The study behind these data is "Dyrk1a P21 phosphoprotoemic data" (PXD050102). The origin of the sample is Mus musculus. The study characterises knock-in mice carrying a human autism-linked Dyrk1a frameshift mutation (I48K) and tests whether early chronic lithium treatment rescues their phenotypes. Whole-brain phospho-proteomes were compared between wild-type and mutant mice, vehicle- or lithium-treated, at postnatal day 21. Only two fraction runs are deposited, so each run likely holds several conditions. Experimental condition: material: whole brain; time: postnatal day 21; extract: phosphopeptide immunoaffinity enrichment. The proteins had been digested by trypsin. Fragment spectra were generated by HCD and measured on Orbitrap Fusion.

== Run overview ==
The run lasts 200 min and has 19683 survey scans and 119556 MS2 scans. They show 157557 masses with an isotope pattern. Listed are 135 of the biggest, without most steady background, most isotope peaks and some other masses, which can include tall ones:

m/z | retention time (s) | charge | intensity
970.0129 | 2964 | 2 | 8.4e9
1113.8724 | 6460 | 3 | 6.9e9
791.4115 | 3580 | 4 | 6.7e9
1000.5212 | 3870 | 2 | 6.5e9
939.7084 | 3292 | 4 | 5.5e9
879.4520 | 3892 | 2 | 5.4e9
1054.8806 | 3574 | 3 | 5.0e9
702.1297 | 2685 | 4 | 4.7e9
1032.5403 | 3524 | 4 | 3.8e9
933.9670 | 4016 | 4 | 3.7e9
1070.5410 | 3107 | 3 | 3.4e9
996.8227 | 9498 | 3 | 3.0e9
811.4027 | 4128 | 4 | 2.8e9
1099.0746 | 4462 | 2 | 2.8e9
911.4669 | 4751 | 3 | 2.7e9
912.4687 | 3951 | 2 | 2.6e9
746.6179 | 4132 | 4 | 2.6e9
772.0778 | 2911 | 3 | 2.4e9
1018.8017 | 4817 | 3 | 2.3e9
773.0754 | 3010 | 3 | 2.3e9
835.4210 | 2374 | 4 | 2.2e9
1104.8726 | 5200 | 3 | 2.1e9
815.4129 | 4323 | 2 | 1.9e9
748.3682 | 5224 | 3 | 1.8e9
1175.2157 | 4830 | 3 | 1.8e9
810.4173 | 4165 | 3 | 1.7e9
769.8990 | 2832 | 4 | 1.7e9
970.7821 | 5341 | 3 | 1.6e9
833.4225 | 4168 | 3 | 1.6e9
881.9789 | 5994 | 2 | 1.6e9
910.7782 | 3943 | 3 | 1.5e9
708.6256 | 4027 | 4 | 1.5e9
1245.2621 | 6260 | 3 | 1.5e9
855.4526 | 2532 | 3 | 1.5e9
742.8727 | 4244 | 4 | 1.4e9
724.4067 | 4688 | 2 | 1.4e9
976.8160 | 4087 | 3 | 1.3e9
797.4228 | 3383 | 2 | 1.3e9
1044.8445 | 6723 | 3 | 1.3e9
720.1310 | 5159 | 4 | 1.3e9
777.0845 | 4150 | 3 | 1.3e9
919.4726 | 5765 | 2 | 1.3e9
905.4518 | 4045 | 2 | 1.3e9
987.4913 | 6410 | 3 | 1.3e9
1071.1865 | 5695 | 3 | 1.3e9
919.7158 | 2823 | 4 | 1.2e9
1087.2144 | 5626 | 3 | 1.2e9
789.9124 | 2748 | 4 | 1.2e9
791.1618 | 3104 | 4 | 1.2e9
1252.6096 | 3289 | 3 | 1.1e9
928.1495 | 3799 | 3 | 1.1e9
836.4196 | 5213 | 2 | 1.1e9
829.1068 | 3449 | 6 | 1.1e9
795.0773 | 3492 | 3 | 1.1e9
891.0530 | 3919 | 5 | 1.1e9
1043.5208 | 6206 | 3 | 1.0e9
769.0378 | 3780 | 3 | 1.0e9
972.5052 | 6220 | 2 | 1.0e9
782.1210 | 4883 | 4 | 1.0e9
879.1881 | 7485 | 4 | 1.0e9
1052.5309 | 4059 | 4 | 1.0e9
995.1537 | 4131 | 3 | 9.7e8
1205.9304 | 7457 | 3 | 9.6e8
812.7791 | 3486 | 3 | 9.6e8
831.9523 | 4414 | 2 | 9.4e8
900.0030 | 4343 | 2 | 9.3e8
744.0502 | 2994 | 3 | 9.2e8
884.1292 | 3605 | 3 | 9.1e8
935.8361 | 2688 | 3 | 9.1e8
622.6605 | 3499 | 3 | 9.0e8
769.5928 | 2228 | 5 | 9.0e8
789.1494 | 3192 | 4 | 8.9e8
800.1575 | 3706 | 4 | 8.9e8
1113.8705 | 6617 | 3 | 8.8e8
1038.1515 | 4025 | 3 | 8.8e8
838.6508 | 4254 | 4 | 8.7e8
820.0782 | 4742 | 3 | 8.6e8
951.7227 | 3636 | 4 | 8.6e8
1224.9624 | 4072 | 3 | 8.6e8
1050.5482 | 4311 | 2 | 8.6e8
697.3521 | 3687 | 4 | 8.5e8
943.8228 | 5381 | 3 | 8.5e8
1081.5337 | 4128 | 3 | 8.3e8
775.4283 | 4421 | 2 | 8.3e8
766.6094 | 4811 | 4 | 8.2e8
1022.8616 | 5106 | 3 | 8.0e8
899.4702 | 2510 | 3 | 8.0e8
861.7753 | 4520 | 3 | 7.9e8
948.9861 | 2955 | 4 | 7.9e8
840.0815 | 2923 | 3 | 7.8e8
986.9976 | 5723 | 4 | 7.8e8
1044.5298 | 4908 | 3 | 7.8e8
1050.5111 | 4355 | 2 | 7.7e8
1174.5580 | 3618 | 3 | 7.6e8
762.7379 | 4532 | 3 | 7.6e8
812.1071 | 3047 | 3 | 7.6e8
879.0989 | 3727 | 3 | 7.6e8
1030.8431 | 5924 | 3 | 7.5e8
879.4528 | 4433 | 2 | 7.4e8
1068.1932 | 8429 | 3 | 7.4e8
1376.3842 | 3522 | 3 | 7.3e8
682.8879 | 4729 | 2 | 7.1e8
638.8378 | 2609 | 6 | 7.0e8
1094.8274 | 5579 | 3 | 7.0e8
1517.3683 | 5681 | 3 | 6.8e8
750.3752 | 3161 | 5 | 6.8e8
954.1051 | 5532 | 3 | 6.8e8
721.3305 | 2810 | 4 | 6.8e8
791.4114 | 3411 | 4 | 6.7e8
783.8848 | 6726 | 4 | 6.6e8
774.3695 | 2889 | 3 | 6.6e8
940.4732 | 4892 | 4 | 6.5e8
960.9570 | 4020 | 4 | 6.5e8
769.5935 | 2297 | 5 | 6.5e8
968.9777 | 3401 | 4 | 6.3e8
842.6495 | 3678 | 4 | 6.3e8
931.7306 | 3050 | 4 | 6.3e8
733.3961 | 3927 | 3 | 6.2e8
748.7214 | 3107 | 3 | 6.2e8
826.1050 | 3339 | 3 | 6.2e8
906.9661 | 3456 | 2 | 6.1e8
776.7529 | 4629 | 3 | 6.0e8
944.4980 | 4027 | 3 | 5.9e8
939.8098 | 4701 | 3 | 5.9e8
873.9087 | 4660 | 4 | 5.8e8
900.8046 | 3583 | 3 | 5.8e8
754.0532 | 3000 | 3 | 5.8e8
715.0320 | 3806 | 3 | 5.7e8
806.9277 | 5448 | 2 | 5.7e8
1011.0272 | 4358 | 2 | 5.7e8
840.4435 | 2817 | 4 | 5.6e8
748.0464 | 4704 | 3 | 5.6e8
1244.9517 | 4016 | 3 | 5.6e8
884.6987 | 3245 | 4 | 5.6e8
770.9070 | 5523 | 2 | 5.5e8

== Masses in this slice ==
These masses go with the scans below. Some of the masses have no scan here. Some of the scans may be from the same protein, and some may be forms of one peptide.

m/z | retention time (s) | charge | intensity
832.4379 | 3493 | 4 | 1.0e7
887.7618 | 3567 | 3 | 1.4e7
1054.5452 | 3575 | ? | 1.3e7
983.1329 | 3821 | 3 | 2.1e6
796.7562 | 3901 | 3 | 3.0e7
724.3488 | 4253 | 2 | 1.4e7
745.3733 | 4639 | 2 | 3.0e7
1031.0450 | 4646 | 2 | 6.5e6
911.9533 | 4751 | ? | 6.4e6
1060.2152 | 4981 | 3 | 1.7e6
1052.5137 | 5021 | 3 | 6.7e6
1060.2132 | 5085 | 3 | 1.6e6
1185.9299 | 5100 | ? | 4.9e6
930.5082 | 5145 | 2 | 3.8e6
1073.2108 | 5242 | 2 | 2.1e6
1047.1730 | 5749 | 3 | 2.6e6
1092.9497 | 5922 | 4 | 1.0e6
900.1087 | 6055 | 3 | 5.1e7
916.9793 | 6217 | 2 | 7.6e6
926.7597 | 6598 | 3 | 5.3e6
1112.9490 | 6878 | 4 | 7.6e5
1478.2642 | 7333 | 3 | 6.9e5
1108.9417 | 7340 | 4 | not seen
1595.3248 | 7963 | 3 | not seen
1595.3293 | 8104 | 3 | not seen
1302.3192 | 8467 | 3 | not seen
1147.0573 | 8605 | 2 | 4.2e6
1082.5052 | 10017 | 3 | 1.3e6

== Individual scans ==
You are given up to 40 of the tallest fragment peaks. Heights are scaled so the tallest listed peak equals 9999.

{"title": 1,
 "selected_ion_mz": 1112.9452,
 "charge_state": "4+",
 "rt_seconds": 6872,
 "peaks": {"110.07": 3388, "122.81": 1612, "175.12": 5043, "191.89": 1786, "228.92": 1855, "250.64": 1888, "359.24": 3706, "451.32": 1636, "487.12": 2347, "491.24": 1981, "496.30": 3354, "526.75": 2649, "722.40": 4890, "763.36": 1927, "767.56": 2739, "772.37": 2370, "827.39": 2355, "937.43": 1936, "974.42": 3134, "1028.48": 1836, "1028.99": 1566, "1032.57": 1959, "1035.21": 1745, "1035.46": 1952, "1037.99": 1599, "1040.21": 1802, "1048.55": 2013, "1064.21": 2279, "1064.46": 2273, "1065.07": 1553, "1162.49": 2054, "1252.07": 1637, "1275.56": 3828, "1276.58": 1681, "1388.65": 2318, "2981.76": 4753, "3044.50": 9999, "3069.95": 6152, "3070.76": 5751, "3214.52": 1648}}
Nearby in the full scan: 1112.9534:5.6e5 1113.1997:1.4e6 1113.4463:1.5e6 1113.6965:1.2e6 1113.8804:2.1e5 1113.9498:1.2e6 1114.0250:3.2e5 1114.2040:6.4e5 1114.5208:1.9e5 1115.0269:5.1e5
Assignment: (tmtpro)-SGYC(cam)SDMGILHQGYSLS(ph)TGSDADS(ph)DTEGGM(ox)S(ph)PEHAIR
Chance of being right: 0.25
Other candidates: (tmtpro)-SGYC(cam)SDMGILHQGYS(ph)LSTGSDADS(ph)DTEGGM(ox)S(ph)PEHAIR (confidence 0.20); (tmtpro)-SGYC(cam)SDMGILHQGYSLSTGS(ph)DADS(ph)DTEGGM(ox)S(ph)PEHAIR (confidence 0.20); (tmtpro)-SGYC(cam)SDMGILHQGYSLST(ph)GSDADS(ph)DTEGGM(ox)S(ph)PEHAIR (confidence 0.10)
The fragments leave the site open.
Source protein: Teneurin-2 (Tenm2, Q9WTS5), if the peptide is right
Explained peaks (top candidate):
mz,ion
175.12,y1
722.40,y6
1275.56,b9
359.24,y3
110.07,H immonium
496.30,y4
974.42,b6
526.75,y10-H3PO4++
772.37,b4
827.39,b12++
1388.65,b10
1162.49,b8
937.43,b14++
763.36,b11++
1028.48,b16-H2O++
1252.07,b21-H3PO4++
1028.99,b16-NH3++

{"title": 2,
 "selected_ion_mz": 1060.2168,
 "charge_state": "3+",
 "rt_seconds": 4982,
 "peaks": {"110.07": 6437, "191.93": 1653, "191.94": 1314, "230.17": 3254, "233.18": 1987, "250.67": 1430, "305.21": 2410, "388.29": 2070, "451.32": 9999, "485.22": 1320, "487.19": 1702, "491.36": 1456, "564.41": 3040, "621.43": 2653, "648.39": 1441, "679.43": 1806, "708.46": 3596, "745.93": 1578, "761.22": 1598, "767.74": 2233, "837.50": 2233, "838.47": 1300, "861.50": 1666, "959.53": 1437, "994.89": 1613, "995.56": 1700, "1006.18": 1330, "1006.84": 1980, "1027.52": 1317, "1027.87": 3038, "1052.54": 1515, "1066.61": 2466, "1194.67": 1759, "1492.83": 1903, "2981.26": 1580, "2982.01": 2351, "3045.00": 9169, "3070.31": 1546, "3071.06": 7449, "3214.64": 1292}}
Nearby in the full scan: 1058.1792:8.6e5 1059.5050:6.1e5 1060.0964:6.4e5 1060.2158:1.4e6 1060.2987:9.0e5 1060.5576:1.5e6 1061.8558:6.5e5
Assignment: (tmtpro)-QK(tmtpro)S(ph)ATSLS(ph)N(deam)GGAIQTQESGIK(tmtpro)
Chance of being right: 0.20
Other candidates: (tmtpro)-QK(tmtpro)S(ph)ATS(ph)LSNGGAIQTQESGIK(tmtpro) picked at isotope +1 (confidence 0.15); (tmtpro)-QK(tmtpro)SATS(ph)LS(ph)NGGAIQTQESGIK(tmtpro) picked at isotope +1 (confidence 0.10); (tmtpro)-QK(tmtpro)S(ph)ATSLS(ph)NGGAIQTQESGIK(tmtpro) picked at isotope +1 (confidence 0.10)
Source protein: Voltage-dependent N-type calcium channel subunit alpha-1B (Cacna1b, O55017), if the peptide is right
Explained peaks (top candidate):
mz,ion
451.32,y1
708.46,y4
564.41,y2
621.43,y3
1066.61,y7
305.21,cleaved tag
837.50,y5
1492.83,y12
1194.67,y8

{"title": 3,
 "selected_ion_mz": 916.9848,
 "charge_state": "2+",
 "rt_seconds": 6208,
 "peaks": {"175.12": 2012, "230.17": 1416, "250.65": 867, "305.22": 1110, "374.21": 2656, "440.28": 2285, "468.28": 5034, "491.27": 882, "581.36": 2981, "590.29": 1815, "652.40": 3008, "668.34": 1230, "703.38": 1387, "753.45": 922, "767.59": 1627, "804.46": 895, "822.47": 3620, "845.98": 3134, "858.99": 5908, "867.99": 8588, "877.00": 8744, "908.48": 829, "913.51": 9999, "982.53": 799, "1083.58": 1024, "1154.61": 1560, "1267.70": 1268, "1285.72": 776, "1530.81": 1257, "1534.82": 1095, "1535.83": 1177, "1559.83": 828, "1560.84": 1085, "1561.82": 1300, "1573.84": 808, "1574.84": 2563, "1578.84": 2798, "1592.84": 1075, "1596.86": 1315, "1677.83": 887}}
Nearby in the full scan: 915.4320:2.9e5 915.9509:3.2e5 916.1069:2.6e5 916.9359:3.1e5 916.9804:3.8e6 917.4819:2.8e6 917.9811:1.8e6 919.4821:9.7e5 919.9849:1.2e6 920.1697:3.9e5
Assignment: (tmtpro)-YLATS(ph)PILSEGAAR
Chance of being right: 0.99
Source protein: Phosphatidate phosphatase LPIN1 (Lpin1, Q91ZP3)
Explained peaks:
mz,ion
913.51,y9
867.99,parent-H3PO4++
468.28,b1
822.47,b5-H3PO4
652.40,b3
581.36,b2
374.21,y4
440.28,a1
175.12,y1
590.29,y6
1154.61,y12-H3PO4
703.38,y7
1267.70,y13-H3PO4
305.22,cleaved tag
1083.58,y11-H3PO4
753.45,b4
982.53,y10-H3PO4

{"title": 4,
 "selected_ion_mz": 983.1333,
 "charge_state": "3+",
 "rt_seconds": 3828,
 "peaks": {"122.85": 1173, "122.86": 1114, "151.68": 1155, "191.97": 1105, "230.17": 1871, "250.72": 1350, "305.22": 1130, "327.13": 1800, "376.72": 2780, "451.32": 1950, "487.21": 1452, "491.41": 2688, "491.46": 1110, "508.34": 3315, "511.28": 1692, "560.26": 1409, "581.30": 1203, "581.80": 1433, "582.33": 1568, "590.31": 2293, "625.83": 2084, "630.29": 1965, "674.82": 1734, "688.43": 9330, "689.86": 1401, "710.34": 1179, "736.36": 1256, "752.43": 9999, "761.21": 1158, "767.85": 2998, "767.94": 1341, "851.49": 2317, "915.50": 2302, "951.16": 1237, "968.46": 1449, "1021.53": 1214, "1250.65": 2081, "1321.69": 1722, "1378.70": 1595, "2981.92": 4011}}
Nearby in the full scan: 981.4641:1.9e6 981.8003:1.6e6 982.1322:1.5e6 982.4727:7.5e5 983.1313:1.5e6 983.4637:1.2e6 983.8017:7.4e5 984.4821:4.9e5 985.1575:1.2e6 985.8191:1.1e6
Assignment: (tmtpro)-S(ph)AHGPLGDSAAAGPGGDTEYPM(ox)GK(tmtpro)
Chance of being right: 0.90
Source protein: Serine/threonine-protein kinase BRSK2 (Brsk2, Q69Z98)
Explained peaks:
mz,ion
752.43,y4
688.43,y4-CH4SO
508.34,y2
376.72,y4++
851.49,y5-CH4SO
915.50,y5
590.31,b10-H3PO4++
625.83,b11-H3PO4++
1250.65,b11-H3PO4
630.29,b10-H2O++
451.32,y1
327.13,internal PGGD
674.82,b11++
1321.69,b12-H3PO4
511.28,b8-H3PO4++
1378.70,b13-H3PO4
582.33,b3-H3PO4
560.26,b8++
689.86,b13-H3PO4++
736.36,y11++
1021.53,b8-H3PO4
710.34,b12++
305.22,cleaved tag

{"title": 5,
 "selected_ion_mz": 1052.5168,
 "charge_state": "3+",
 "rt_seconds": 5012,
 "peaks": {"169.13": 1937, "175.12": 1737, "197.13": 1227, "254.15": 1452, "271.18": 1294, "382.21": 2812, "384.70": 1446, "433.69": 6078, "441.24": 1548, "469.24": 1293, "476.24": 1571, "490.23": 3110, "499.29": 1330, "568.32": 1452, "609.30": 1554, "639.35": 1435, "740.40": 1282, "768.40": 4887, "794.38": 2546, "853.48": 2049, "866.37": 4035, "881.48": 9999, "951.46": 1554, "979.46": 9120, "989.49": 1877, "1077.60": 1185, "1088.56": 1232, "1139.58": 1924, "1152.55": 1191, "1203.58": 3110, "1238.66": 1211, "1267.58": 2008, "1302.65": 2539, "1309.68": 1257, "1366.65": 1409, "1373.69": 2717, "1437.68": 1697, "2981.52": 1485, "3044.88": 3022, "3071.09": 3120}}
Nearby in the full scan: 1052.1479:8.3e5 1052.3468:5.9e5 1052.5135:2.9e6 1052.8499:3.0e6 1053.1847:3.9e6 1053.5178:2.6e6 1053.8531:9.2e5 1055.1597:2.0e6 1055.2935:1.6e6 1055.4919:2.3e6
Assignment: (tmtpro)-GHS(ph)AEIPVGQSGTLAVDVQM(ox)QNM(ox)TLR
Chance of being right: 0.90
Source protein: Voltage-dependent N-type calcium channel subunit alpha-1B (Cacna1b, O55017)
Explained peaks:
mz,ion
881.48,b6-H3PO4
979.46,b6
433.69,b5++
768.40,b5-H3PO4
866.37,b5
490.23,b6++
1203.58,y10-CH4SO
382.21,internal PVGQ
1373.69,y12-CH4SO
794.38,b13-H2O++
1302.65,y11-CH4SO
1267.58,y10
169.13,internal PV-CO
989.49,y8-CH4SO
175.12,y1
1437.68,y12
951.46,a6
441.24,b6-H3PO4++
254.15,internal PVG
568.32,b3-H3PO4
384.70,b5-H3PO4++
639.35,b4-H3PO4
1366.65,y11
499.29,b2
271.18,y2-NH3
469.24,internal PVGQS
1088.56,y9-CH4SO
197.13,internal PV
1152.55,y9
1077.60,b8-H3PO4

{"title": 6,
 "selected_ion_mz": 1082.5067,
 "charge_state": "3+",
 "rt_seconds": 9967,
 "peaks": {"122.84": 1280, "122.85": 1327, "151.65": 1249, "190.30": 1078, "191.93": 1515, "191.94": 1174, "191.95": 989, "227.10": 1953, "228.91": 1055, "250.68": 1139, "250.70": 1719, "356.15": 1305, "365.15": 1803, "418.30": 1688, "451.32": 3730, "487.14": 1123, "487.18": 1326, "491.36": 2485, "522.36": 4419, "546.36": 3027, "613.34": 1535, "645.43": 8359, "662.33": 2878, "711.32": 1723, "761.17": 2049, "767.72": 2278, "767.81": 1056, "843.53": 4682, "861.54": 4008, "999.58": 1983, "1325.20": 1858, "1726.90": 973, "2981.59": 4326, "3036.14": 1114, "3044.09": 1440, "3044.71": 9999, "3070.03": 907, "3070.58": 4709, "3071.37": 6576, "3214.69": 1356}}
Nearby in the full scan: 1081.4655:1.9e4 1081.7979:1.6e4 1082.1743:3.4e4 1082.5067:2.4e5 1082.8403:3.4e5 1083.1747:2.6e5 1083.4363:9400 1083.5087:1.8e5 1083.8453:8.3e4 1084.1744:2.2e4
Assignment: (tmtpro)-LQVPTPEEMSNLT(ph)PES(ph)S(ph)PELAK(tmtpro)
Chance of being right: 0.45
Other candidates: (tmtpro)-LQVPTPEEMS(ph)NLTPES(ph)S(ph)PELAK(tmtpro) (confidence 0.30)
The fragments leave the site open.
Source protein: Serine/threonine-protein kinase BRSK2 (Brsk2, Q69Z98), if the peptide is right
Explained peaks (top candidate):
mz,ion
645.43,b3
843.53,b5
522.36,y2
861.54,y5
451.32,y1
546.36,b2
662.33,y9-H3PO4++
711.32,y9++
418.30,b1
487.18,internal PEEM
356.15,internal PEE
1726.90,b13-H3PO4

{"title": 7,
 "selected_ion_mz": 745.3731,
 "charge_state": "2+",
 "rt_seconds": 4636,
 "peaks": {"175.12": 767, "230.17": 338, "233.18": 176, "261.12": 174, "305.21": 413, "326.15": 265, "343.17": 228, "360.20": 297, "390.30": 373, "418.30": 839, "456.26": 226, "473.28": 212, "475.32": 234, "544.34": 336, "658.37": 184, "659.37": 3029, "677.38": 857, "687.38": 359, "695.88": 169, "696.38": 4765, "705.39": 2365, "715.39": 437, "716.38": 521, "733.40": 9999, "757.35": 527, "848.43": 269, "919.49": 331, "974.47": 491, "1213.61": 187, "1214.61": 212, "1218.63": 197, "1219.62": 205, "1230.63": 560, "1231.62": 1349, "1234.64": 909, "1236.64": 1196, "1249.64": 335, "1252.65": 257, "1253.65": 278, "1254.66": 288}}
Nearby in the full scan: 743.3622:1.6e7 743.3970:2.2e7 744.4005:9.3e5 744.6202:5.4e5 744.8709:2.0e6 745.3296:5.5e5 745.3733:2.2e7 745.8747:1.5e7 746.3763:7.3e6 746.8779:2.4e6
Assignment: (tmtpro)-IGS(ph)DPYLGQR
Chance of being right: 0.99
Source protein: Voltage-dependent N-type calcium channel subunit alpha-1B (Cacna1b, O55017)
Explained peaks:
mz,ion
733.40,y6
696.38,parent-H3PO4++
659.37,b4-H3PO4
418.30,b1
175.12,y1
757.35,b4
716.38,y6-NH3
974.47,y9-H3PO4
305.21,cleaved tag
390.30,a1
544.34,b3-H3PO4
919.49,b6-H3PO4
360.20,y3
848.43,y7
475.32,b2
343.17,y3-NH3
456.26,y4-NH3
473.28,y4
261.12,internal PY

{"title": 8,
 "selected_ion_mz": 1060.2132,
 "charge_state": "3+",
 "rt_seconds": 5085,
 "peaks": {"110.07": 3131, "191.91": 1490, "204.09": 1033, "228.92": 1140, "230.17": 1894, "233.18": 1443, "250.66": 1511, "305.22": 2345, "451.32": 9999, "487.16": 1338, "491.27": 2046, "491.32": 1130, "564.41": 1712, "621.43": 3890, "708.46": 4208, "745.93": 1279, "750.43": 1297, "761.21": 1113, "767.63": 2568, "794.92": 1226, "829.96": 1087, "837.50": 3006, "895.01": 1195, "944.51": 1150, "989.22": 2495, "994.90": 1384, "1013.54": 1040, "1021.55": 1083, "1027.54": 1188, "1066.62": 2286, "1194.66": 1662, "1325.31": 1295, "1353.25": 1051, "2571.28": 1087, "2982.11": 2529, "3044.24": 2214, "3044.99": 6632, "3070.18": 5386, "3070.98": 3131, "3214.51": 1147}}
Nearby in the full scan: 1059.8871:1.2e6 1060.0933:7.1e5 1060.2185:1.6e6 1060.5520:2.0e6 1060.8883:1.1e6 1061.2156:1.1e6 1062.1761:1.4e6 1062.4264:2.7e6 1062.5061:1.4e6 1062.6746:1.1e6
Assignment: (tmtpro)-QK(tmtpro)S(ph)ATSLS(ph)N(deam)GGAIQTQESGIK(tmtpro)
Chance of being right: 0.70
Source protein: Voltage-dependent N-type calcium channel subunit alpha-1B (Cacna1b, O55017), if the peptide is right
Explained peaks:
mz,ion
451.32,y1
708.46,y4
621.43,y3
837.50,y5
305.22,cleaved tag
1066.62,y7
564.41,y2
1194.66,y8
794.92,b9-H3PO4++

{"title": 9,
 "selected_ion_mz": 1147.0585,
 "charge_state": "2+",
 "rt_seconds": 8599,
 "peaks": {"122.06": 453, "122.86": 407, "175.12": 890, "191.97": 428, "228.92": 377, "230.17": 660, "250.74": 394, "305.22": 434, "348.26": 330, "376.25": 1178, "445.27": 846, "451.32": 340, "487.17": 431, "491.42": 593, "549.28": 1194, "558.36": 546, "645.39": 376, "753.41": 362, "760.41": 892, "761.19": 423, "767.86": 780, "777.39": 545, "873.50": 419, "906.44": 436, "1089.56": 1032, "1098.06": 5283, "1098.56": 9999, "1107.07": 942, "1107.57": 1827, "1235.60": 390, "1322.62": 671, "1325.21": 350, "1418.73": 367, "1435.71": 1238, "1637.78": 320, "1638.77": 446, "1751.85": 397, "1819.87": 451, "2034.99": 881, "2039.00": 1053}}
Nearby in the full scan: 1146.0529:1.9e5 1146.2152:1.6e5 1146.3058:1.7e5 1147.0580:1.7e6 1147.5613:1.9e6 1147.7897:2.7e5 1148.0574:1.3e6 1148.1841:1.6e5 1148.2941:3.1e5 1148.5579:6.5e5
Assignment: (tmtpro)-AS(ph)LSDLSSLEEVEGMSVR
Chance of being right: 0.98
Source protein: E3 ubiquitin-protein ligase RNF34 (Rnf34, Q99KR6)
Explained peaks:
mz,ion
1098.56,parent-H3PO4++ iso1
1098.06,parent-H3PO4++
1435.71,y13
549.28,y5
376.25,b1
760.41,b5-H3PO4
175.12,y1
445.27,b2-H3PO4
1322.62,y12
558.36,b3-H3PO4
777.39,y7
1819.87,y17-H3PO4
906.44,y8
305.22,cleaved tag
873.50,b6-H3PO4
1235.60,y11
645.39,b4-H3PO4
1418.73,b11-H3PO4
348.26,a1
1637.78,y15

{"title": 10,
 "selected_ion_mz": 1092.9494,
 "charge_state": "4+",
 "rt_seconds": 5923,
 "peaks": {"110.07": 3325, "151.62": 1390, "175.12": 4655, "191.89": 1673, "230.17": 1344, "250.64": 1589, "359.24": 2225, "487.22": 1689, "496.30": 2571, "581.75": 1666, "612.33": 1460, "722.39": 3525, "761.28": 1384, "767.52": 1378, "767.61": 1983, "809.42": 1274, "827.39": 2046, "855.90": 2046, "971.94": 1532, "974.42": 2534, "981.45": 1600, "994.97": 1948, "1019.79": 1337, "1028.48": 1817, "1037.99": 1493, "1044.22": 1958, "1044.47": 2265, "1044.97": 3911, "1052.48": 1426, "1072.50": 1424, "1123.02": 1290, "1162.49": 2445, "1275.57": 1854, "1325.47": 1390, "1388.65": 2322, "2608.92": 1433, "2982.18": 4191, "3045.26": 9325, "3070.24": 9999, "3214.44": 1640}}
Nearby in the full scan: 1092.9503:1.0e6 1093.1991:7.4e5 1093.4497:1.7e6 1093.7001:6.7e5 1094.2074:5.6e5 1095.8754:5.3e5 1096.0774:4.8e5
Assignment: (tmtpro)-SGYC(cam)SDMGILHQGYS(ph)LSTGSDADSDTEGGM(ox)S(ph)PEHAIR
Chance of being right: 0.35
Other candidates: (tmtpro)-SGYC(cam)SDMGILHQGYS(ph)LSTGSDADS(ph)DTEGGM(ox)SPEHAIR (confidence 0.10); (tmtpro)-SGYC(cam)SDMGILHQGYS(ph)LSTGSDADSDT(ph)EGGM(ox)SPEHAIR (confidence 0.05); (tmtpro)-SGYC(cam)SDMGILHQGYS(ph)LSTGS(ph)DADSDTEGGM(ox)SPEHAIR (confidence 0.05)
The fragments leave the site open.
Source protein: Teneurin-2 (Tenm2, Q9WTS5), if the peptide is right
Explained peaks (top candidate):
mz,ion
175.12,y1
722.39,y6
110.07,H immonium
496.30,y4
974.42,b6
1162.49,b8
1388.65,b10
359.24,y3
827.39,b12++
855.90,b13++
1275.57,b9
1028.48,b16-H3PO4++
971.94,b15-H3PO4++
612.33,b3

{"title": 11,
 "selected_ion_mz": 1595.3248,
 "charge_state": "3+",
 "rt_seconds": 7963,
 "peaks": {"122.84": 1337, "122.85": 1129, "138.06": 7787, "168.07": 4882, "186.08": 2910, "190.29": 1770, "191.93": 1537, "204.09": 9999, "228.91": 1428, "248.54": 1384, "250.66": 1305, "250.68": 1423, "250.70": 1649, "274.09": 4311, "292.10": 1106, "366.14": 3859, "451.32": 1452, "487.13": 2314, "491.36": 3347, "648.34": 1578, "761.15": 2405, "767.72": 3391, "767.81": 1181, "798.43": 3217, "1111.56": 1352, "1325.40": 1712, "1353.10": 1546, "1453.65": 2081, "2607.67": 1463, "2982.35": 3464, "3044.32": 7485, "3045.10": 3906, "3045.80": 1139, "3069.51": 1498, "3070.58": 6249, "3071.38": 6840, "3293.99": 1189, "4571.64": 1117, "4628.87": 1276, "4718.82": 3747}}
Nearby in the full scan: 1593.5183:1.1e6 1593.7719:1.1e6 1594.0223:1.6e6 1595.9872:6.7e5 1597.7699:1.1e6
Assignment: (tmtpro)-TQTYPTDWS(ph)DDESNNPFSSTDANGDSNPFDEDTTSGTEVR
Chance of being right: 0.15
Other candidates: (tmtpro)-TQTYPTDWSDDESNNPFSSTDANGDS(ph)NPFDEDTTSGTEVR (confidence 0.15); (tmtpro)-TQTYPTDWSDDESNNPFS(ph)STDANGDSNPFDEDTTSGTEVR (confidence 0.10); (tmtpro)-TQTYPTDWSDDESNNPFSS(ph)TDANGDSNPFDEDTTSGTEVR (confidence 0.10)
The fragments leave the site open.
Source protein: Protein kinase C and casein kinase substrate in neurons protein 2 (Pacsin2, Q9WVE8), if the peptide is right
Explained peaks (top candidate):
mz,ion
798.43,b4
1453.65,y13
648.34,y6
1111.56,b7

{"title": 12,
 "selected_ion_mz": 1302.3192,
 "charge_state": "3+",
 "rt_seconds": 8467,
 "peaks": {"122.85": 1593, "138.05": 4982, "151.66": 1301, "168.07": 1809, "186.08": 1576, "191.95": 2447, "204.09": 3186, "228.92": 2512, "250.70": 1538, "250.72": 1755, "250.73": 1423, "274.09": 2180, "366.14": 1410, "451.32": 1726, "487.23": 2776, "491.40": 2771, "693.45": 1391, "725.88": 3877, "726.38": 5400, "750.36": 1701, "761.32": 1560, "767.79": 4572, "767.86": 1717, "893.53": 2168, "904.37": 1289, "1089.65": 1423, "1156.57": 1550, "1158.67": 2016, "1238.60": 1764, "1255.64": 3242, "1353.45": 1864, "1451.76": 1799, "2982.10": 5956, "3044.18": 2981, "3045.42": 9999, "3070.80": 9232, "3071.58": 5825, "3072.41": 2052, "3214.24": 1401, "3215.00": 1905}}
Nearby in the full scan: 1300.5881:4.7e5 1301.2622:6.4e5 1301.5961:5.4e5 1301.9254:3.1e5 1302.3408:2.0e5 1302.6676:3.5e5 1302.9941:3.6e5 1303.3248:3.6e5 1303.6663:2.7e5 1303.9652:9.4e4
Assignment: (tmtpro)-AQTEM(ox)QFVNEEDLESLGAAAPPS(ph)PVAEELK(tmtpro)
Chance of being right: 0.90
Source protein: Phosphatidate phosphatase LPIN1 (Lpin1, Q91ZP3)
Explained peaks:
mz,ion
726.38,y10++ iso1
725.88,y10++
1255.64,b8
893.53,y5
1158.67,y8-H3PO4
1238.60,b8-NH3
451.32,y1
1156.57,b7
1089.65,y7
693.45,y3

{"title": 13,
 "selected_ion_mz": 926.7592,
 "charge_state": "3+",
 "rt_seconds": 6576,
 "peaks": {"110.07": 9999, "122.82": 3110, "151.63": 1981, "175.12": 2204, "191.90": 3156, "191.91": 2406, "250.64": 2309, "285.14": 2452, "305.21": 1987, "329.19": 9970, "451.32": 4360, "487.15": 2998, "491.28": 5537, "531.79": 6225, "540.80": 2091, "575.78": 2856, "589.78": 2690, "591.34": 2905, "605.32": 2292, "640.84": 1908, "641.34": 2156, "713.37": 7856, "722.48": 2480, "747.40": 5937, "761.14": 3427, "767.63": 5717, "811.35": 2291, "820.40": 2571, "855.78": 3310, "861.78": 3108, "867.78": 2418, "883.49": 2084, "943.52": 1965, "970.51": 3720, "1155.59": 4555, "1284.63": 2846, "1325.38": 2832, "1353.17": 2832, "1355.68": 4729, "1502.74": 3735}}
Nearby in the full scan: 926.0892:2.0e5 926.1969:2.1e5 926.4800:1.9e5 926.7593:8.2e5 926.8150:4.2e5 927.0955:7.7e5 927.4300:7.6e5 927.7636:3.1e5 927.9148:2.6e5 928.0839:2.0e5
Assignment: (tmtpro)-TANSS(ph)PVHFAEGQSGLPAFS(ph)PGR
Chance of being right: 0.65
Other candidates: (tmtpro)-TANS(ph)SPVHFAEGQSGLPAFS(ph)PGR (confidence 0.35)
The fragments leave the site open.
Source protein: Voltage-dependent N-type calcium channel subunit alpha-1B (Cacna1b, O55017)
Explained peaks (top candidate):
mz,ion
110.07,H immonium
329.19,y3
713.37,y7-H3PO4
747.40,b5-H3PO4
1355.68,y14-H3PO4
1155.59,y12-H3PO4
1502.74,y15-H3PO4
970.51,y10-H3PO4
591.34,b3
1284.63,y13-H3PO4
589.78,b8++
820.40,y16-H3PO4++
285.14,internal HF
811.35,y7
175.12,y1
540.80,b8-H3PO4++
883.49,y9-H3PO4
305.21,cleaved tag
943.52,b7-H3PO4

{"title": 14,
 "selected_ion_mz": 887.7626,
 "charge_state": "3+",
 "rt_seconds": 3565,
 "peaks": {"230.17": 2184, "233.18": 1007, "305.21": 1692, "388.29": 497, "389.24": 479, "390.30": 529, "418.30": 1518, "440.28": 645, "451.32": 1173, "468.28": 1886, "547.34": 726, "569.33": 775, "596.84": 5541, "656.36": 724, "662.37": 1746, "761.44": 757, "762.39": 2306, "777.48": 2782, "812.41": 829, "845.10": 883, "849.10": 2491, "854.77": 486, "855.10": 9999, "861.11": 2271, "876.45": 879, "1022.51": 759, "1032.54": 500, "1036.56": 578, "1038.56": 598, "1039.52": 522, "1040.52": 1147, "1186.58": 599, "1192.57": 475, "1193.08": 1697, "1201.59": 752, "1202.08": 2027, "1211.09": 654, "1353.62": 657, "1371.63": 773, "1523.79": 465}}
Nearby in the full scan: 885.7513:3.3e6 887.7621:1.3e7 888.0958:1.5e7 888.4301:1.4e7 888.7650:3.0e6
Assignment: (tmtpro)-YTSSS(ph)LDSEDC(cam)RVPTQK(tmtpro)
Chance of being right: 0.55
Other candidates: (tmtpro)-YTSS(ph)SLDSEDC(cam)RVPTQK(tmtpro) (confidence 0.40)
The fragments leave the site open.
Source protein: Teneurin-2 (Tenm2, Q9WTS5)
Explained peaks (top candidate):
mz,ion
855.10,parent-H3PO4+++
596.84,y7++
777.48,y4
762.39,y10++
468.28,b1
305.21,cleaved tag
451.32,y1
1040.52,b7-H3PO4
876.45,y12++
812.41,b5-H3PO4
569.33,b2
1371.63,b10-H3PO4
656.36,b3
440.28,a1
389.24,y4++
1523.79,y10

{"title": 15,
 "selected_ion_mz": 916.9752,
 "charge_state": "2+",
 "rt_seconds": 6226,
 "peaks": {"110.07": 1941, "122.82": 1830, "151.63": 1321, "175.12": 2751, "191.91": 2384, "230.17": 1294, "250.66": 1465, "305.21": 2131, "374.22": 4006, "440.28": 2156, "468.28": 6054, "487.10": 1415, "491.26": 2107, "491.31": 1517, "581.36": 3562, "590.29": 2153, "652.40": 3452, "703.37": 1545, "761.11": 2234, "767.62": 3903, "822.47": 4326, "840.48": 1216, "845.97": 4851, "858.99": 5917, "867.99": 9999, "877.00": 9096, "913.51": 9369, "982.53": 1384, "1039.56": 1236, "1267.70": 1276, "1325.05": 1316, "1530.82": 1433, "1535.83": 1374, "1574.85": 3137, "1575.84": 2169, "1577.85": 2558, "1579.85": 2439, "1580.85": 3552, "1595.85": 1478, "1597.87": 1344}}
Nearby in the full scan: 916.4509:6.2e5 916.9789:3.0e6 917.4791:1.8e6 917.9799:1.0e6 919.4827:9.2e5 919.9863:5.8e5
The same precursor as scan 3 and at about the same time. Shared peaks include that scan's b1, b2, b3, y1, y4, y6, y7 and y9.
Assignment: (tmtpro)-YLATS(ph)PILSEGAAR
Chance of being right: 0.95
Source protein: Phosphatidate phosphatase LPIN1 (Lpin1, Q91ZP3)
Explained peaks:
mz,ion
867.99,parent-H3PO4++
913.51,y9
468.28,b1
822.47,b5-H3PO4
374.22,y4
581.36,b2
652.40,b3
175.12,y1
440.28,a1
590.29,y6
305.21,cleaved tag
703.37,y7
982.53,y10-H3PO4
1267.70,y13-H3PO4

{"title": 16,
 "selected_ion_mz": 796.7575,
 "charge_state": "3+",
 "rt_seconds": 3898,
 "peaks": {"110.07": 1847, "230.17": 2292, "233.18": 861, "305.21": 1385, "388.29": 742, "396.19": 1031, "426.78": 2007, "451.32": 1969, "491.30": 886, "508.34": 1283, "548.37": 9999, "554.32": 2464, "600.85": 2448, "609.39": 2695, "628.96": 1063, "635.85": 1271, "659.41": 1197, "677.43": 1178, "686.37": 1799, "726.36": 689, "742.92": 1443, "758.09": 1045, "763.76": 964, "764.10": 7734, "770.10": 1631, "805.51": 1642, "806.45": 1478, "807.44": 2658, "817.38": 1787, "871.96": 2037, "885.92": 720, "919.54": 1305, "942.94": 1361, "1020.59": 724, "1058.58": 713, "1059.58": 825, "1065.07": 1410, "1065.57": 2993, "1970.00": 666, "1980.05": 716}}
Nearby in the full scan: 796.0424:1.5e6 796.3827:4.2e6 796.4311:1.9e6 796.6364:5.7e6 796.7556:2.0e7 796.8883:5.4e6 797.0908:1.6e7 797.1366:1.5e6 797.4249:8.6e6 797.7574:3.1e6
Assignment: (tmtpro)-K(tmtpro)DEGS(ph)YTLEEPK(tmtpro)
Chance of being right: 0.99
Source protein: Syndecan-3 (Sdc3, Q64519)
Explained peaks:
mz,ion
548.37,y2
764.10,parent-H3PO4+++
807.44,b9-H3PO4++
554.32,b5-H3PO4++
871.96,b10-H3PO4++
426.78,b2++
451.32,y1
686.37,b7-H3PO4++
742.92,b8-H3PO4++
305.21,cleaved tag
919.54,y5
635.85,b6-H3PO4++
659.41,y3-H2O
491.30,b3++
1020.59,y6
726.36,b7-H2O++

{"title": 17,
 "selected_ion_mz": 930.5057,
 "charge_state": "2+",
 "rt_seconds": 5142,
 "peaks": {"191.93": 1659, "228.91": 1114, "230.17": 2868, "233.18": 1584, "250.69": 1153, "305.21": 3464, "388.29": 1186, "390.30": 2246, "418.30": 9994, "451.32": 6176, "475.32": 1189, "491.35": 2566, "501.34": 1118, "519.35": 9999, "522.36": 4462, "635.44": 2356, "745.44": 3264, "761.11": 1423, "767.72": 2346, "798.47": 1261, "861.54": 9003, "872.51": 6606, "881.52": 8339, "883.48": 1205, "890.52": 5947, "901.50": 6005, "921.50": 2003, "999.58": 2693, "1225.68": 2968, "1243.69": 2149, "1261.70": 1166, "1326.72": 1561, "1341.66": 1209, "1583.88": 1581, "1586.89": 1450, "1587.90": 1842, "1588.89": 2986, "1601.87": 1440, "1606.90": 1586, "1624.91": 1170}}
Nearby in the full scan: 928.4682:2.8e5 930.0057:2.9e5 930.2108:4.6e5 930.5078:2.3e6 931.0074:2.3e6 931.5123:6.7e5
Assignment: (tmtpro)-LTPESS(ph)PELAK(tmtpro)
Chance of being right: 0.80
Other candidates: (tmtpro)-LTPES(ph)SPELAK(tmtpro) (confidence 0.20)
The fragments leave the site open.
Source protein: Serine/threonine-protein kinase BRSK2 (Brsk2, Q69Z98) (or a close relative)
Explained peaks (top candidate):
mz,ion
519.35,b2
418.30,b1
861.54,y5
881.52,parent-H3PO4++
451.32,y1
901.50,b6-H3PO4
522.36,y2
305.21,cleaved tag
745.44,b4
491.35,a2
635.44,y3
390.30,a1
1243.69,y9-H3PO4
921.50,parent-H2O++
1341.66,y9
501.34,b2-H2O

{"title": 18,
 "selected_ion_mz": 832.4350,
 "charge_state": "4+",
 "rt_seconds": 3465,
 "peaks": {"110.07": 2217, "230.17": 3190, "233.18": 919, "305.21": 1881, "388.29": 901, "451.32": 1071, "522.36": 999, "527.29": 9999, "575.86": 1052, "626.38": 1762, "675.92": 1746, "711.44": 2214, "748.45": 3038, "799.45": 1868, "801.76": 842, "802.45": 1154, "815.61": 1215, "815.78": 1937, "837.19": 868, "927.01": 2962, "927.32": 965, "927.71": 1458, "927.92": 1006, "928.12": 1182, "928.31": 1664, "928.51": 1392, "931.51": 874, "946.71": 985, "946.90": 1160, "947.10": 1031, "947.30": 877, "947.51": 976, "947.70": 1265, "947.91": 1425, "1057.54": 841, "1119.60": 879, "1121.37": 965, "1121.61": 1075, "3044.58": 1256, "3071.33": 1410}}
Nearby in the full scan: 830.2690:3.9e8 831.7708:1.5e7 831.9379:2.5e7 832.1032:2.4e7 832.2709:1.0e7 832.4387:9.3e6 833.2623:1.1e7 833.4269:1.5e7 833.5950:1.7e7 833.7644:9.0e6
Assignment: (tmtpro)-K(tmtpro)GEVQTVASTQDLAAHNGTTT(ph)PPGTR picked at isotope +1
Chance of being right: 0.40
Other candidates: (tmtpro)-K(tmtpro)GEVQTVASTQDLAAHNGT(ph)TTPPGTR picked at isotope +1 (confidence 0.10); (tmtpro)-K(tmtpro)GEVQTVASTQDLAAHNGTT(ph)TPPGTR picked at isotope +1 (confidence 0.05)
The fragments leave the site open.
Source protein: Zinc finger and BTB domain-containing protein 11 (Zbtb11, G5E8B9), if the peptide is right
Explained peaks (top candidate):
mz,ion
527.29,y5
927.01,b12++
110.07,H immonium
711.44,b8++
305.21,cleaved tag
626.38,b6++
675.92,b7++
575.86,b5++

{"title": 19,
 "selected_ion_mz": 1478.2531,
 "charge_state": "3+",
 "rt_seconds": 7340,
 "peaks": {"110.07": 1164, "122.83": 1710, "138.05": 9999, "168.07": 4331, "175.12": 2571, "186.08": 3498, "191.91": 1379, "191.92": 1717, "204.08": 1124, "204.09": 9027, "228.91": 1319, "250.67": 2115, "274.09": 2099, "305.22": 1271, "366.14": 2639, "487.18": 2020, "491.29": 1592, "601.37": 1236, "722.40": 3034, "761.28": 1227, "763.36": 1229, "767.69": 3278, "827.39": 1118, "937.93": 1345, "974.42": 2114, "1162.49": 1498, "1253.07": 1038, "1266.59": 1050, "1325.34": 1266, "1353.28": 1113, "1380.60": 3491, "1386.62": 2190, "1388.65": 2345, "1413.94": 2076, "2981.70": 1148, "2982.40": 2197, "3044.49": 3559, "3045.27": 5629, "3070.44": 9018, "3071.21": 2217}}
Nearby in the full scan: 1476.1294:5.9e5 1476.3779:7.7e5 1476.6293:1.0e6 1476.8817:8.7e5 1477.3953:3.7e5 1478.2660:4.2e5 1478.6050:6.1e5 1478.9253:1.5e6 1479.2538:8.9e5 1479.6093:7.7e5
Assignment: (tmtpro)-SGYC(cam)SDMGILHQGYS(ph)LS(ph)TGSDADSDTEGGMS(ph)PEHAIR
Chance of being right: 0.35
Other candidates: (tmtpro)-SGYC(cam)SDMGILHQGY(ph)S(ph)LSTGSDADSDTEGGMS(ph)PEHAIR (confidence 0.10); (tmtpro)-SGYC(cam)SDMGILHQGY(ph)SLS(ph)TGSDADSDTEGGMS(ph)PEHAIR (confidence 0.10)
The fragments leave the site open.
Source protein: Teneurin-2 (Tenm2, Q9WTS5), if the peptide is right
Explained peaks (top candidate):
mz,ion
722.40,y6
175.12,y1
1388.65,b10
974.42,b6
1162.49,b8
305.22,cleaved tag
763.36,b11++
110.07,H immonium
827.39,b12++
1266.59,y12-H3PO4

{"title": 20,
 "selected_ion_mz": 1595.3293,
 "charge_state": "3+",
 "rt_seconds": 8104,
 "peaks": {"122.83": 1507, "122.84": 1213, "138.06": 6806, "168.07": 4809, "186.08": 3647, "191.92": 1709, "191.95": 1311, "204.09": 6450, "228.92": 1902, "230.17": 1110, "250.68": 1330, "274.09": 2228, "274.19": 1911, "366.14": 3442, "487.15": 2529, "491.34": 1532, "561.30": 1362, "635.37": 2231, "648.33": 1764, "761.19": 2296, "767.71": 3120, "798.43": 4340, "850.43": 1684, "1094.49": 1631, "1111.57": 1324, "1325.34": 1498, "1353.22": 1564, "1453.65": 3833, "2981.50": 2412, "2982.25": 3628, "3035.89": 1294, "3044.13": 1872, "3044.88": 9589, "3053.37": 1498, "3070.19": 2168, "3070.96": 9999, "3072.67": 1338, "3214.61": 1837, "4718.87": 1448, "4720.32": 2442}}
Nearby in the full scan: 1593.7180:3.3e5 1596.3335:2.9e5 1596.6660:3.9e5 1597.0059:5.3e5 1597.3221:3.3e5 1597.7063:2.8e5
Assignment: (tmtpro)-TQTYPTDWS(ph)DDESNNPFSSTDANGDSNPFDEDTTSGTEVR
Chance of being right: 0.15
Other candidates: (tmtpro)-TQTYPTDWSDDESNNPFSSTDANGDS(ph)NPFDEDTTSGTEVR (confidence 0.10); (tmtpro)-TQTYPTDWSDDESNNPFS(ph)STDANGDSNPFDEDTTSGTEVR (confidence 0.10); (tmtpro)-TQTYPTDWSDDESNNPFSS(ph)TDANGDSNPFDEDTTSGTEVR (confidence 0.10)
The fragments leave the site open.
Source protein: Protein kinase C and casein kinase substrate in neurons protein 2 (Pacsin2, Q9WVE8), if the peptide is right
Explained peaks (top candidate):
mz,ion
798.43,b4
1453.65,y13
635.37,b3
274.19,y2
648.33,y6
850.43,y8
1094.49,y10
561.30,y5
1111.57,b7

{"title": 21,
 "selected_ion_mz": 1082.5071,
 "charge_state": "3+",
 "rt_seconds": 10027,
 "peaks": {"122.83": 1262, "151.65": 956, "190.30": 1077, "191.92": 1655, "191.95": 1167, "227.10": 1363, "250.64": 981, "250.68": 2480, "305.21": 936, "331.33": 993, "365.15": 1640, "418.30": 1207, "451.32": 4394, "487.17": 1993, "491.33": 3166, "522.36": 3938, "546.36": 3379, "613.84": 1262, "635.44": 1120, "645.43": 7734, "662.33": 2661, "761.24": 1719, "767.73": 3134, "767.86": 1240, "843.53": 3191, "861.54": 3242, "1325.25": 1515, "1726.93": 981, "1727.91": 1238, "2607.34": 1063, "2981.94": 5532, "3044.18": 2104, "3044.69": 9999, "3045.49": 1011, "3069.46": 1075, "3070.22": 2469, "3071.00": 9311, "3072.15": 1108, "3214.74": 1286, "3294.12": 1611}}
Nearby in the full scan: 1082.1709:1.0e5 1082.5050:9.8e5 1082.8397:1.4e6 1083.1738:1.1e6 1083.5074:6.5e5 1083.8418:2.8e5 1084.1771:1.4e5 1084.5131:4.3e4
Assignment: (tmtpro)-LQVPTPEEMSNLT(ph)PES(ph)S(ph)PELAK(tmtpro)
Chance of being right: 0.45
Other candidates: (tmtpro)-LQVPTPEEMS(ph)NLTPES(ph)S(ph)PELAK(tmtpro) (confidence 0.20); (tmtpro)-LQVPT(ph)PEEMSNLTPES(ph)S(ph)PELAK(tmtpro) (confidence 0.20)
The fragments leave the site open.
Source protein: Serine/threonine-protein kinase BRSK2 (Brsk2, Q69Z98)
Explained peaks (top candidate):
mz,ion
645.43,b3
451.32,y1
522.36,y2
546.36,b2
861.54,y5
843.53,b5
662.33,y9-H3PO4++
418.30,b1
635.44,y3
305.21,cleaved tag

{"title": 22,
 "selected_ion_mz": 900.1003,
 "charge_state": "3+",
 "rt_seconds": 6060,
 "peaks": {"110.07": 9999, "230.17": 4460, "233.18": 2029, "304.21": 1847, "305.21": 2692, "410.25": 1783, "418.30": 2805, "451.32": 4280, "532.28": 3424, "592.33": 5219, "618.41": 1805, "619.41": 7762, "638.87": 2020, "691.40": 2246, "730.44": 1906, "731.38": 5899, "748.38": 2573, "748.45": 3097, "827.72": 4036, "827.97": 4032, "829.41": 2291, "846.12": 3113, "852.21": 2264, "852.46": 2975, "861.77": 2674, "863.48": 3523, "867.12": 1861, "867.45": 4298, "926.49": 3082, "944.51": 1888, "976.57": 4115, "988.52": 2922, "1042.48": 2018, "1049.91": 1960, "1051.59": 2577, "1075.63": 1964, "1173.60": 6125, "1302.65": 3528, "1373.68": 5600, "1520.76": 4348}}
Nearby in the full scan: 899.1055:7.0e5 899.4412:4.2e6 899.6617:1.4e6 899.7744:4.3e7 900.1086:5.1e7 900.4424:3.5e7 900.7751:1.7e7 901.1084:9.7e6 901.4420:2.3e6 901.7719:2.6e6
Assignment: (tmtpro)-TANSS(ph)PVHFAEGQSGLPAFSPGR
Chance of being right: 0.45
Other candidates: (tmtpro)-TANS(ph)SPVHFAEGQSGLPAFSPGR (confidence 0.35); (tmtpro)-T(ph)ANSSPVHFAEGQSGLPAFSPGR (confidence 0.05)
The fragments leave the site open.
Source protein: Voltage-dependent N-type calcium channel subunit alpha-1B (Cacna1b, O55017)
Explained peaks (top candidate):
mz,ion
110.07,H immonium
1173.60,y12
731.38,y7
1373.68,y14
1520.76,y15
867.45,parent-H3PO4+++
1302.65,y13
988.52,y10
305.21,cleaved tag
829.41,y16++

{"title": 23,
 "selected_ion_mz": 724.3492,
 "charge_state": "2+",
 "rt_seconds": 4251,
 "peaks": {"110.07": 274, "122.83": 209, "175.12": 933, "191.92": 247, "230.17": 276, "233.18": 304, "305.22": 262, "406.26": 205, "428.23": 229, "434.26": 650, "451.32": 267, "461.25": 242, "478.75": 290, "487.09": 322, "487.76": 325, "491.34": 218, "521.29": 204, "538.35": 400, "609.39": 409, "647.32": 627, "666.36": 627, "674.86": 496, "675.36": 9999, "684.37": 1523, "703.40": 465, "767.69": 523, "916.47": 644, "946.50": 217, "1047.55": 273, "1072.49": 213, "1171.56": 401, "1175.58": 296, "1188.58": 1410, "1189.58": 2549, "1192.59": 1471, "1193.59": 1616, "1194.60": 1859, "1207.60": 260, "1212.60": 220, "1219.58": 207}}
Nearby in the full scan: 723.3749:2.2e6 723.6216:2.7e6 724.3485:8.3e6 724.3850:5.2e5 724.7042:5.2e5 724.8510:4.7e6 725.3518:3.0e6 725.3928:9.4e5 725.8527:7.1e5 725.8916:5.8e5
Assignment: (tmtpro)-ESLS(ph)WGTQR
Chance of being right: 0.98
Source protein: Voltage-dependent N-type calcium channel subunit alpha-1B (Cacna1b, O55017)
Explained peaks:
mz,ion
675.36,parent-H3PO4++
175.12,y1
434.26,b1
916.47,y8-H3PO4
647.32,y5
703.40,b4-H3PO4
1047.55,b7-H3PO4
305.22,cleaved tag
461.25,y4
946.50,b6-H3PO4
406.26,a1
521.29,b2

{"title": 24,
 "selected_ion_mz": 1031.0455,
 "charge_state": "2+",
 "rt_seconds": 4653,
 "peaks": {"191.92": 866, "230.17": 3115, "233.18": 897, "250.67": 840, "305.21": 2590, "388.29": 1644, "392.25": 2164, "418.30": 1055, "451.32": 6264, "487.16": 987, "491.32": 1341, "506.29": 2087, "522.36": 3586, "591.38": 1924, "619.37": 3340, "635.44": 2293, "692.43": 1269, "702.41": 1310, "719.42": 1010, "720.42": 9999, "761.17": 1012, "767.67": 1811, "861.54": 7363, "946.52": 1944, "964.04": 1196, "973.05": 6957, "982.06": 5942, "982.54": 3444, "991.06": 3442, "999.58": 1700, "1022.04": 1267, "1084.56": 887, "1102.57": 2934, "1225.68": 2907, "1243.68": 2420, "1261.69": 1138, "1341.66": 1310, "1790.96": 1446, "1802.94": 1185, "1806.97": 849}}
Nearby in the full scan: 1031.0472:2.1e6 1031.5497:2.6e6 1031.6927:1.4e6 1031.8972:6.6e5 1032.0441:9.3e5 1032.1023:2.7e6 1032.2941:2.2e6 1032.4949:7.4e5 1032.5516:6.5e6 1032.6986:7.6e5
Assignment: (tmtpro)-SNLTPESS(ph)PELAK(tmtpro)
Chance of being right: 0.85
Other candidates: (tmtpro)-SNLTPES(ph)SPELAK(tmtpro) (confidence 0.15)
The fragments leave the site open.
Source protein: Serine/threonine-protein kinase BRSK2 (Brsk2, Q69Z98)
Explained peaks (top candidate):
mz,ion
720.42,b4
861.54,y5
451.32,y1
982.06,parent-H3PO4++
522.36,y2
619.37,b3
1102.57,b8-H3PO4
305.21,cleaved tag
1243.68,y9-H3PO4
635.44,y3
392.25,b1
506.29,b2
946.52,b6
591.38,a3
702.41,b4-H2O
1341.66,y9
692.43,a4
1022.04,parent-H2O++

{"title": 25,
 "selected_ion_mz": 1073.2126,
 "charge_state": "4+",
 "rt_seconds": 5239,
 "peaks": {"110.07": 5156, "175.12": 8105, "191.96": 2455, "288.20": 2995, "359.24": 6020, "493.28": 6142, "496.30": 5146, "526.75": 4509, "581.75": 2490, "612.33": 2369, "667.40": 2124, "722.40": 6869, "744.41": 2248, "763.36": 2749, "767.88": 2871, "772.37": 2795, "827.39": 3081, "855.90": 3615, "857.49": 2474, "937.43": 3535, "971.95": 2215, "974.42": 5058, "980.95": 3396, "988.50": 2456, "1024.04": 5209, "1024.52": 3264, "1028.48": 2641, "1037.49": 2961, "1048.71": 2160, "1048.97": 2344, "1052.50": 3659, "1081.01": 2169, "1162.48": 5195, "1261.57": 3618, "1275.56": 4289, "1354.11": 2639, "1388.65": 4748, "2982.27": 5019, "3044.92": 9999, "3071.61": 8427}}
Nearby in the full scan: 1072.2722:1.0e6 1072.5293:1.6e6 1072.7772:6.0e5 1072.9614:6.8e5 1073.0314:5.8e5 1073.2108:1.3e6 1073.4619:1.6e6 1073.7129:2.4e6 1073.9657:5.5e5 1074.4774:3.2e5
Assignment: (tmtpro)-SGYC(cam)SDMGILHQGYSLSTGSDADSDTEGGM(ox)S(ph)PEHAIR picked at isotope +1
Chance of being right: 0.99
Source protein: Teneurin-2 (Tenm2, Q9WTS5)
Explained peaks:
mz,ion
175.12,y1
722.40,y6
359.24,y3
1162.48,b8
110.07,H immonium
496.30,y4
974.42,b6
1388.65,b10
526.75,y10-H3PO4++
1275.56,b9
1052.50,y10-H3PO4
855.90,b13++
937.43,b14++
980.95,b15++
827.39,b12++
288.20,y2
1037.49,b16++
763.36,b11++
1028.48,b16-H2O++
1354.11,b23++
612.33,b3
971.95,b15-H2O++
1081.01,b17++

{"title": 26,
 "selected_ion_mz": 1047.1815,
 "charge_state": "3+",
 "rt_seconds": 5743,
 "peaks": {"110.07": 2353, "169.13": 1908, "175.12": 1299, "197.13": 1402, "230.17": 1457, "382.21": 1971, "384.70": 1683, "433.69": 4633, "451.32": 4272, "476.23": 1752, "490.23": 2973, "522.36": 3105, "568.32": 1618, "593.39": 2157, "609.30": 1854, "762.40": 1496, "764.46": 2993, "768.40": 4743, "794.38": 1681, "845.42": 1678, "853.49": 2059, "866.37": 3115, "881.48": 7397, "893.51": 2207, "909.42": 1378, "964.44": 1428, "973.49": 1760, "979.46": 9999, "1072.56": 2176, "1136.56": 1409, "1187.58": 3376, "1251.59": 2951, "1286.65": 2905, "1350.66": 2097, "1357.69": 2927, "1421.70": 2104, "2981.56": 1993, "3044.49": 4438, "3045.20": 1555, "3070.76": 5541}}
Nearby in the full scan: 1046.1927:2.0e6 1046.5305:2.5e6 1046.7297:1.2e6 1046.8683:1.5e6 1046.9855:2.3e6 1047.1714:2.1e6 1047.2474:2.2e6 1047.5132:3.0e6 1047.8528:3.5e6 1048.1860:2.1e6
Compared with scan 5, the neutral mass is about 16.01 Da lighter. Recurring here: that scan's b5, b5++, b6, b6++ and y1. Moved by the same mass: that scan's y9 to 1136.56, y10 to 1251.59, y11 to 1350.66, y12 to 1421.70.
Assignment: (tmtpro)-GHS(ph)AEIPVGQSGTLAVDVQM(ox)QNMTLR
Chance of being right: 0.70
Other candidates: (tmtpro)-GHS(ph)AEIPVGQSGTLAVDVQMQNM(ox)TLR (confidence 0.15)
The fragments leave the site open.
Source protein: Voltage-dependent N-type calcium channel subunit alpha-1B (Cacna1b, O55017)
Explained peaks (top candidate):
mz,ion
979.46,b6
881.48,b6-H3PO4
768.40,b5-H3PO4
433.69,b5++
1187.58,y10-CH4SO
866.37,b5
490.23,b6++
1251.59,y10
1357.69,y12-CH4SO
1286.65,y11-CH4SO
110.07,H immonium
1072.56,y9-CH4SO
1421.70,y12
1350.66,y11
382.21,internal PVGQ
169.13,internal PV-CO
973.49,y8-CH4SO
384.70,b5-H3PO4++
794.38,b13-H2O++
568.32,b3-H3PO4
762.40,y6
1136.56,y9
197.13,internal PV
909.42,y7
175.12,y1

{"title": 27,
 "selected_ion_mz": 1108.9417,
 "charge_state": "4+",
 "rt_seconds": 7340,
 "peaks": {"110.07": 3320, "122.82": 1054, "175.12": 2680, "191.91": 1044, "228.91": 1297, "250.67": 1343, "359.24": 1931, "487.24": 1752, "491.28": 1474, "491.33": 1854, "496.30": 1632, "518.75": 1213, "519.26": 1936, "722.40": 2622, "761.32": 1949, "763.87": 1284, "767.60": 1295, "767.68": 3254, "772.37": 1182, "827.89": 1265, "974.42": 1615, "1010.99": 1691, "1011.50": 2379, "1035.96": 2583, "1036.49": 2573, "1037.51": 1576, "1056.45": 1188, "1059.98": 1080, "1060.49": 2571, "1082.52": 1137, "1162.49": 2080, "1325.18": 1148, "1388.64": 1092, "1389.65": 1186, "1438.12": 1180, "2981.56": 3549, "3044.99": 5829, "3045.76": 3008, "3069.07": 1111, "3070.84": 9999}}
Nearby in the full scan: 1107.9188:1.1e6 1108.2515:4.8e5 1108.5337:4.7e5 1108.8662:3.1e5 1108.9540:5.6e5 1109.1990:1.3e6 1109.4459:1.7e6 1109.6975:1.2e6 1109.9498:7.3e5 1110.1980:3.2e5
Assignment: (tmtpro)-SGYC(cam)SDMGILHQGYSLS(ph)TGS(ph)DADSDTEGGMS(ph)PEHAIR
Chance of being right: 0.45
Other candidates: (tmtpro)-SGYC(cam)SDMGILHQGYSLST(ph)GS(ph)DADSDTEGGMS(ph)PEHAIR (confidence 0.20); (tmtpro)-SGYC(cam)SDMGILHQGYSLS(ph)T(ph)GSDADSDTEGGMS(ph)PEHAIR (confidence 0.20)
The fragments leave the site open.
Source protein: Teneurin-2 (Tenm2, Q9WTS5)
Explained peaks (top candidate):
mz,ion
110.07,H immonium
175.12,y1
722.40,y6
1162.49,b8
359.24,y3
496.30,y4
974.42,b6
518.75,y10-H3PO4++

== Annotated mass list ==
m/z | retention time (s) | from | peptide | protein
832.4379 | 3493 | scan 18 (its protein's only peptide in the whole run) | (tmtpro)-K(tmtpro)GEVQTVASTQDLAAHNGTTT(ph)PPGTR picked at isotope +1 (only a guess) | Zbtb11, if the peptide is right (rests on one peptide)
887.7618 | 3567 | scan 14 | (tmtpro)-YTSSS(ph)LDSEDC(cam)RVPTQK(tmtpro) (site uncertain) | Tenm2
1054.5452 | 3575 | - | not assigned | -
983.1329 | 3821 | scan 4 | (tmtpro)-S(ph)AHGPLGDSAAAGPGGDTEYPM(ox)GK(tmtpro) | Brsk2
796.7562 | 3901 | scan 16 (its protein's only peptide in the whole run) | (tmtpro)-K(tmtpro)DEGS(ph)YTLEEPK(tmtpro) | Sdc3 (rests on one peptide)
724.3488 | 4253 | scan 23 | (tmtpro)-ESLS(ph)WGTQR | Cacna1b
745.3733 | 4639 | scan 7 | (tmtpro)-IGS(ph)DPYLGQR | Cacna1b
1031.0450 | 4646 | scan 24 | (tmtpro)-SNLTPESS(ph)PELAK(tmtpro) (site uncertain) | Brsk2
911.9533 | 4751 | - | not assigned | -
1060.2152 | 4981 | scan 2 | (tmtpro)-QK(tmtpro)S(ph)ATSLS(ph)N(deam)GGAIQTQESGIK(tmtpro) (only a guess) | Cacna1b, if the peptide is right
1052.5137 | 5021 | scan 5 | (tmtpro)-GHS(ph)AEIPVGQSGTLAVDVQM(ox)QNM(ox)TLR | Cacna1b
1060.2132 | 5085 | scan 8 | (tmtpro)-QK(tmtpro)S(ph)ATSLS(ph)N(deam)GGAIQTQESGIK(tmtpro) (uncertain) | Cacna1b, if the peptide is right
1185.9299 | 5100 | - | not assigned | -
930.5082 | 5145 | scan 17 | (tmtpro)-LTPESS(ph)PELAK(tmtpro) (site uncertain) | Brsk2 (or a close relative)
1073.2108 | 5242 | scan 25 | (tmtpro)-SGYC(cam)SDMGILHQGYSLSTGSDADSDTEGGM(ox)S(ph)PEHAIR picked at isotope +1 | Tenm2
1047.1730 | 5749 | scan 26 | (tmtpro)-GHS(ph)AEIPVGQSGTLAVDVQM(ox)QNMTLR (site uncertain) | Cacna1b
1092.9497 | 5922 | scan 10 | (tmtpro)-SGYC(cam)SDMGILHQGYS(ph)LSTGSDADSDTEGGM(ox)S(ph)PEHAIR (only a guess) | Tenm2, if the peptide is right
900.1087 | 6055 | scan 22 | (tmtpro)-TANSS(ph)PVHFAEGQSGLPAFSPGR (site uncertain) | Cacna1b
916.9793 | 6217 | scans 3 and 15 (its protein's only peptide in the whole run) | (tmtpro)-YLATS(ph)PILSEGAAR | Lpin1 (rests on one peptide)
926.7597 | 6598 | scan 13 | (tmtpro)-TANSS(ph)PVHFAEGQSGLPAFS(ph)PGR (site uncertain) | Cacna1b
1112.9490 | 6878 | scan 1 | (tmtpro)-SGYC(cam)SDMGILHQGYSLS(ph)TGSDADS(ph)DTEGGM(ox)S(ph)PEHAIR (only a guess) | Tenm2, if the peptide is right
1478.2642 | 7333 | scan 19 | (tmtpro)-SGYC(cam)SDMGILHQGYS(ph)LS(ph)TGSDADSDTEGGMS(ph)PEHAIR (only a guess) | Tenm2, if the peptide is right
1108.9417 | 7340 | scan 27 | (tmtpro)-SGYC(cam)SDMGILHQGYSLS(ph)TGS(ph)DADSDTEGGMS(ph)PEHAIR (site uncertain) | Tenm2
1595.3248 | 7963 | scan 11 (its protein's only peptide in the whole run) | (tmtpro)-TQTYPTDWS(ph)DDESNNPFSSTDANGDSNPFDEDTTSGTEVR (only a guess) | Pacsin2, if the peptide is right (rests on one peptide)
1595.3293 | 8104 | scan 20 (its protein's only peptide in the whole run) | (tmtpro)-TQTYPTDWS(ph)DDESNNPFSSTDANGDSNPFDEDTTSGTEVR (only a guess) | Pacsin2, if the peptide is right (rests on one peptide)
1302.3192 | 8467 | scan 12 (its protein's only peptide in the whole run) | (tmtpro)-AQTEM(ox)QFVNEEDLESLGAAAPPS(ph)PVAEELK(tmtpro) | Lpin1 (rests on one peptide)
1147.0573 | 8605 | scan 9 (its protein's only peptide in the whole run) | (tmtpro)-AS(ph)LSDLSSLEEVEGMSVR | Rnf34 (rests on one peptide)
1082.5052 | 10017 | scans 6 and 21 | (tmtpro)-LQVPTPEEMSNLT(ph)PES(ph)S(ph)PELAK(tmtpro) (only a guess) | Brsk2, if the peptide is right

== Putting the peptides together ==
- Scans 3, 12 and 15: 2 peptides of Phosphatidate phosphatase LPIN1 (Lpin1, Q91ZP3). These scans cover residues 102-115 and 370-399 of its 924 residues.
- Scans 4, 17, 21 and 24: 4 peptides of Serine/threonine-protein kinase BRSK2 (Brsk2, Q69Z98). These scans cover residues 498-519 and 697-720 of its 735 residues. 1 of the peptides could also come from a close relative. Scan 6 may belong here too.
- Scans 5, 7, 13, 22, 23 and 26: 4 peptides of Voltage-dependent N-type calcium channel subunit alpha-1B (Cacna1b, O55017). These scans cover residues 1926-1934, 1949-1974, 2193-2215 and 2242-2251 of its 2327 residues. Scans 2 and 8 may belong here too.
- Scans 14, 25 and 27: 2 peptides of Teneurin-2 (Tenm2, Q9WTS5). These scans cover residues 22-38 and 94-130 of its 2764 residues. Scans 1, 10 and 19 may belong here too.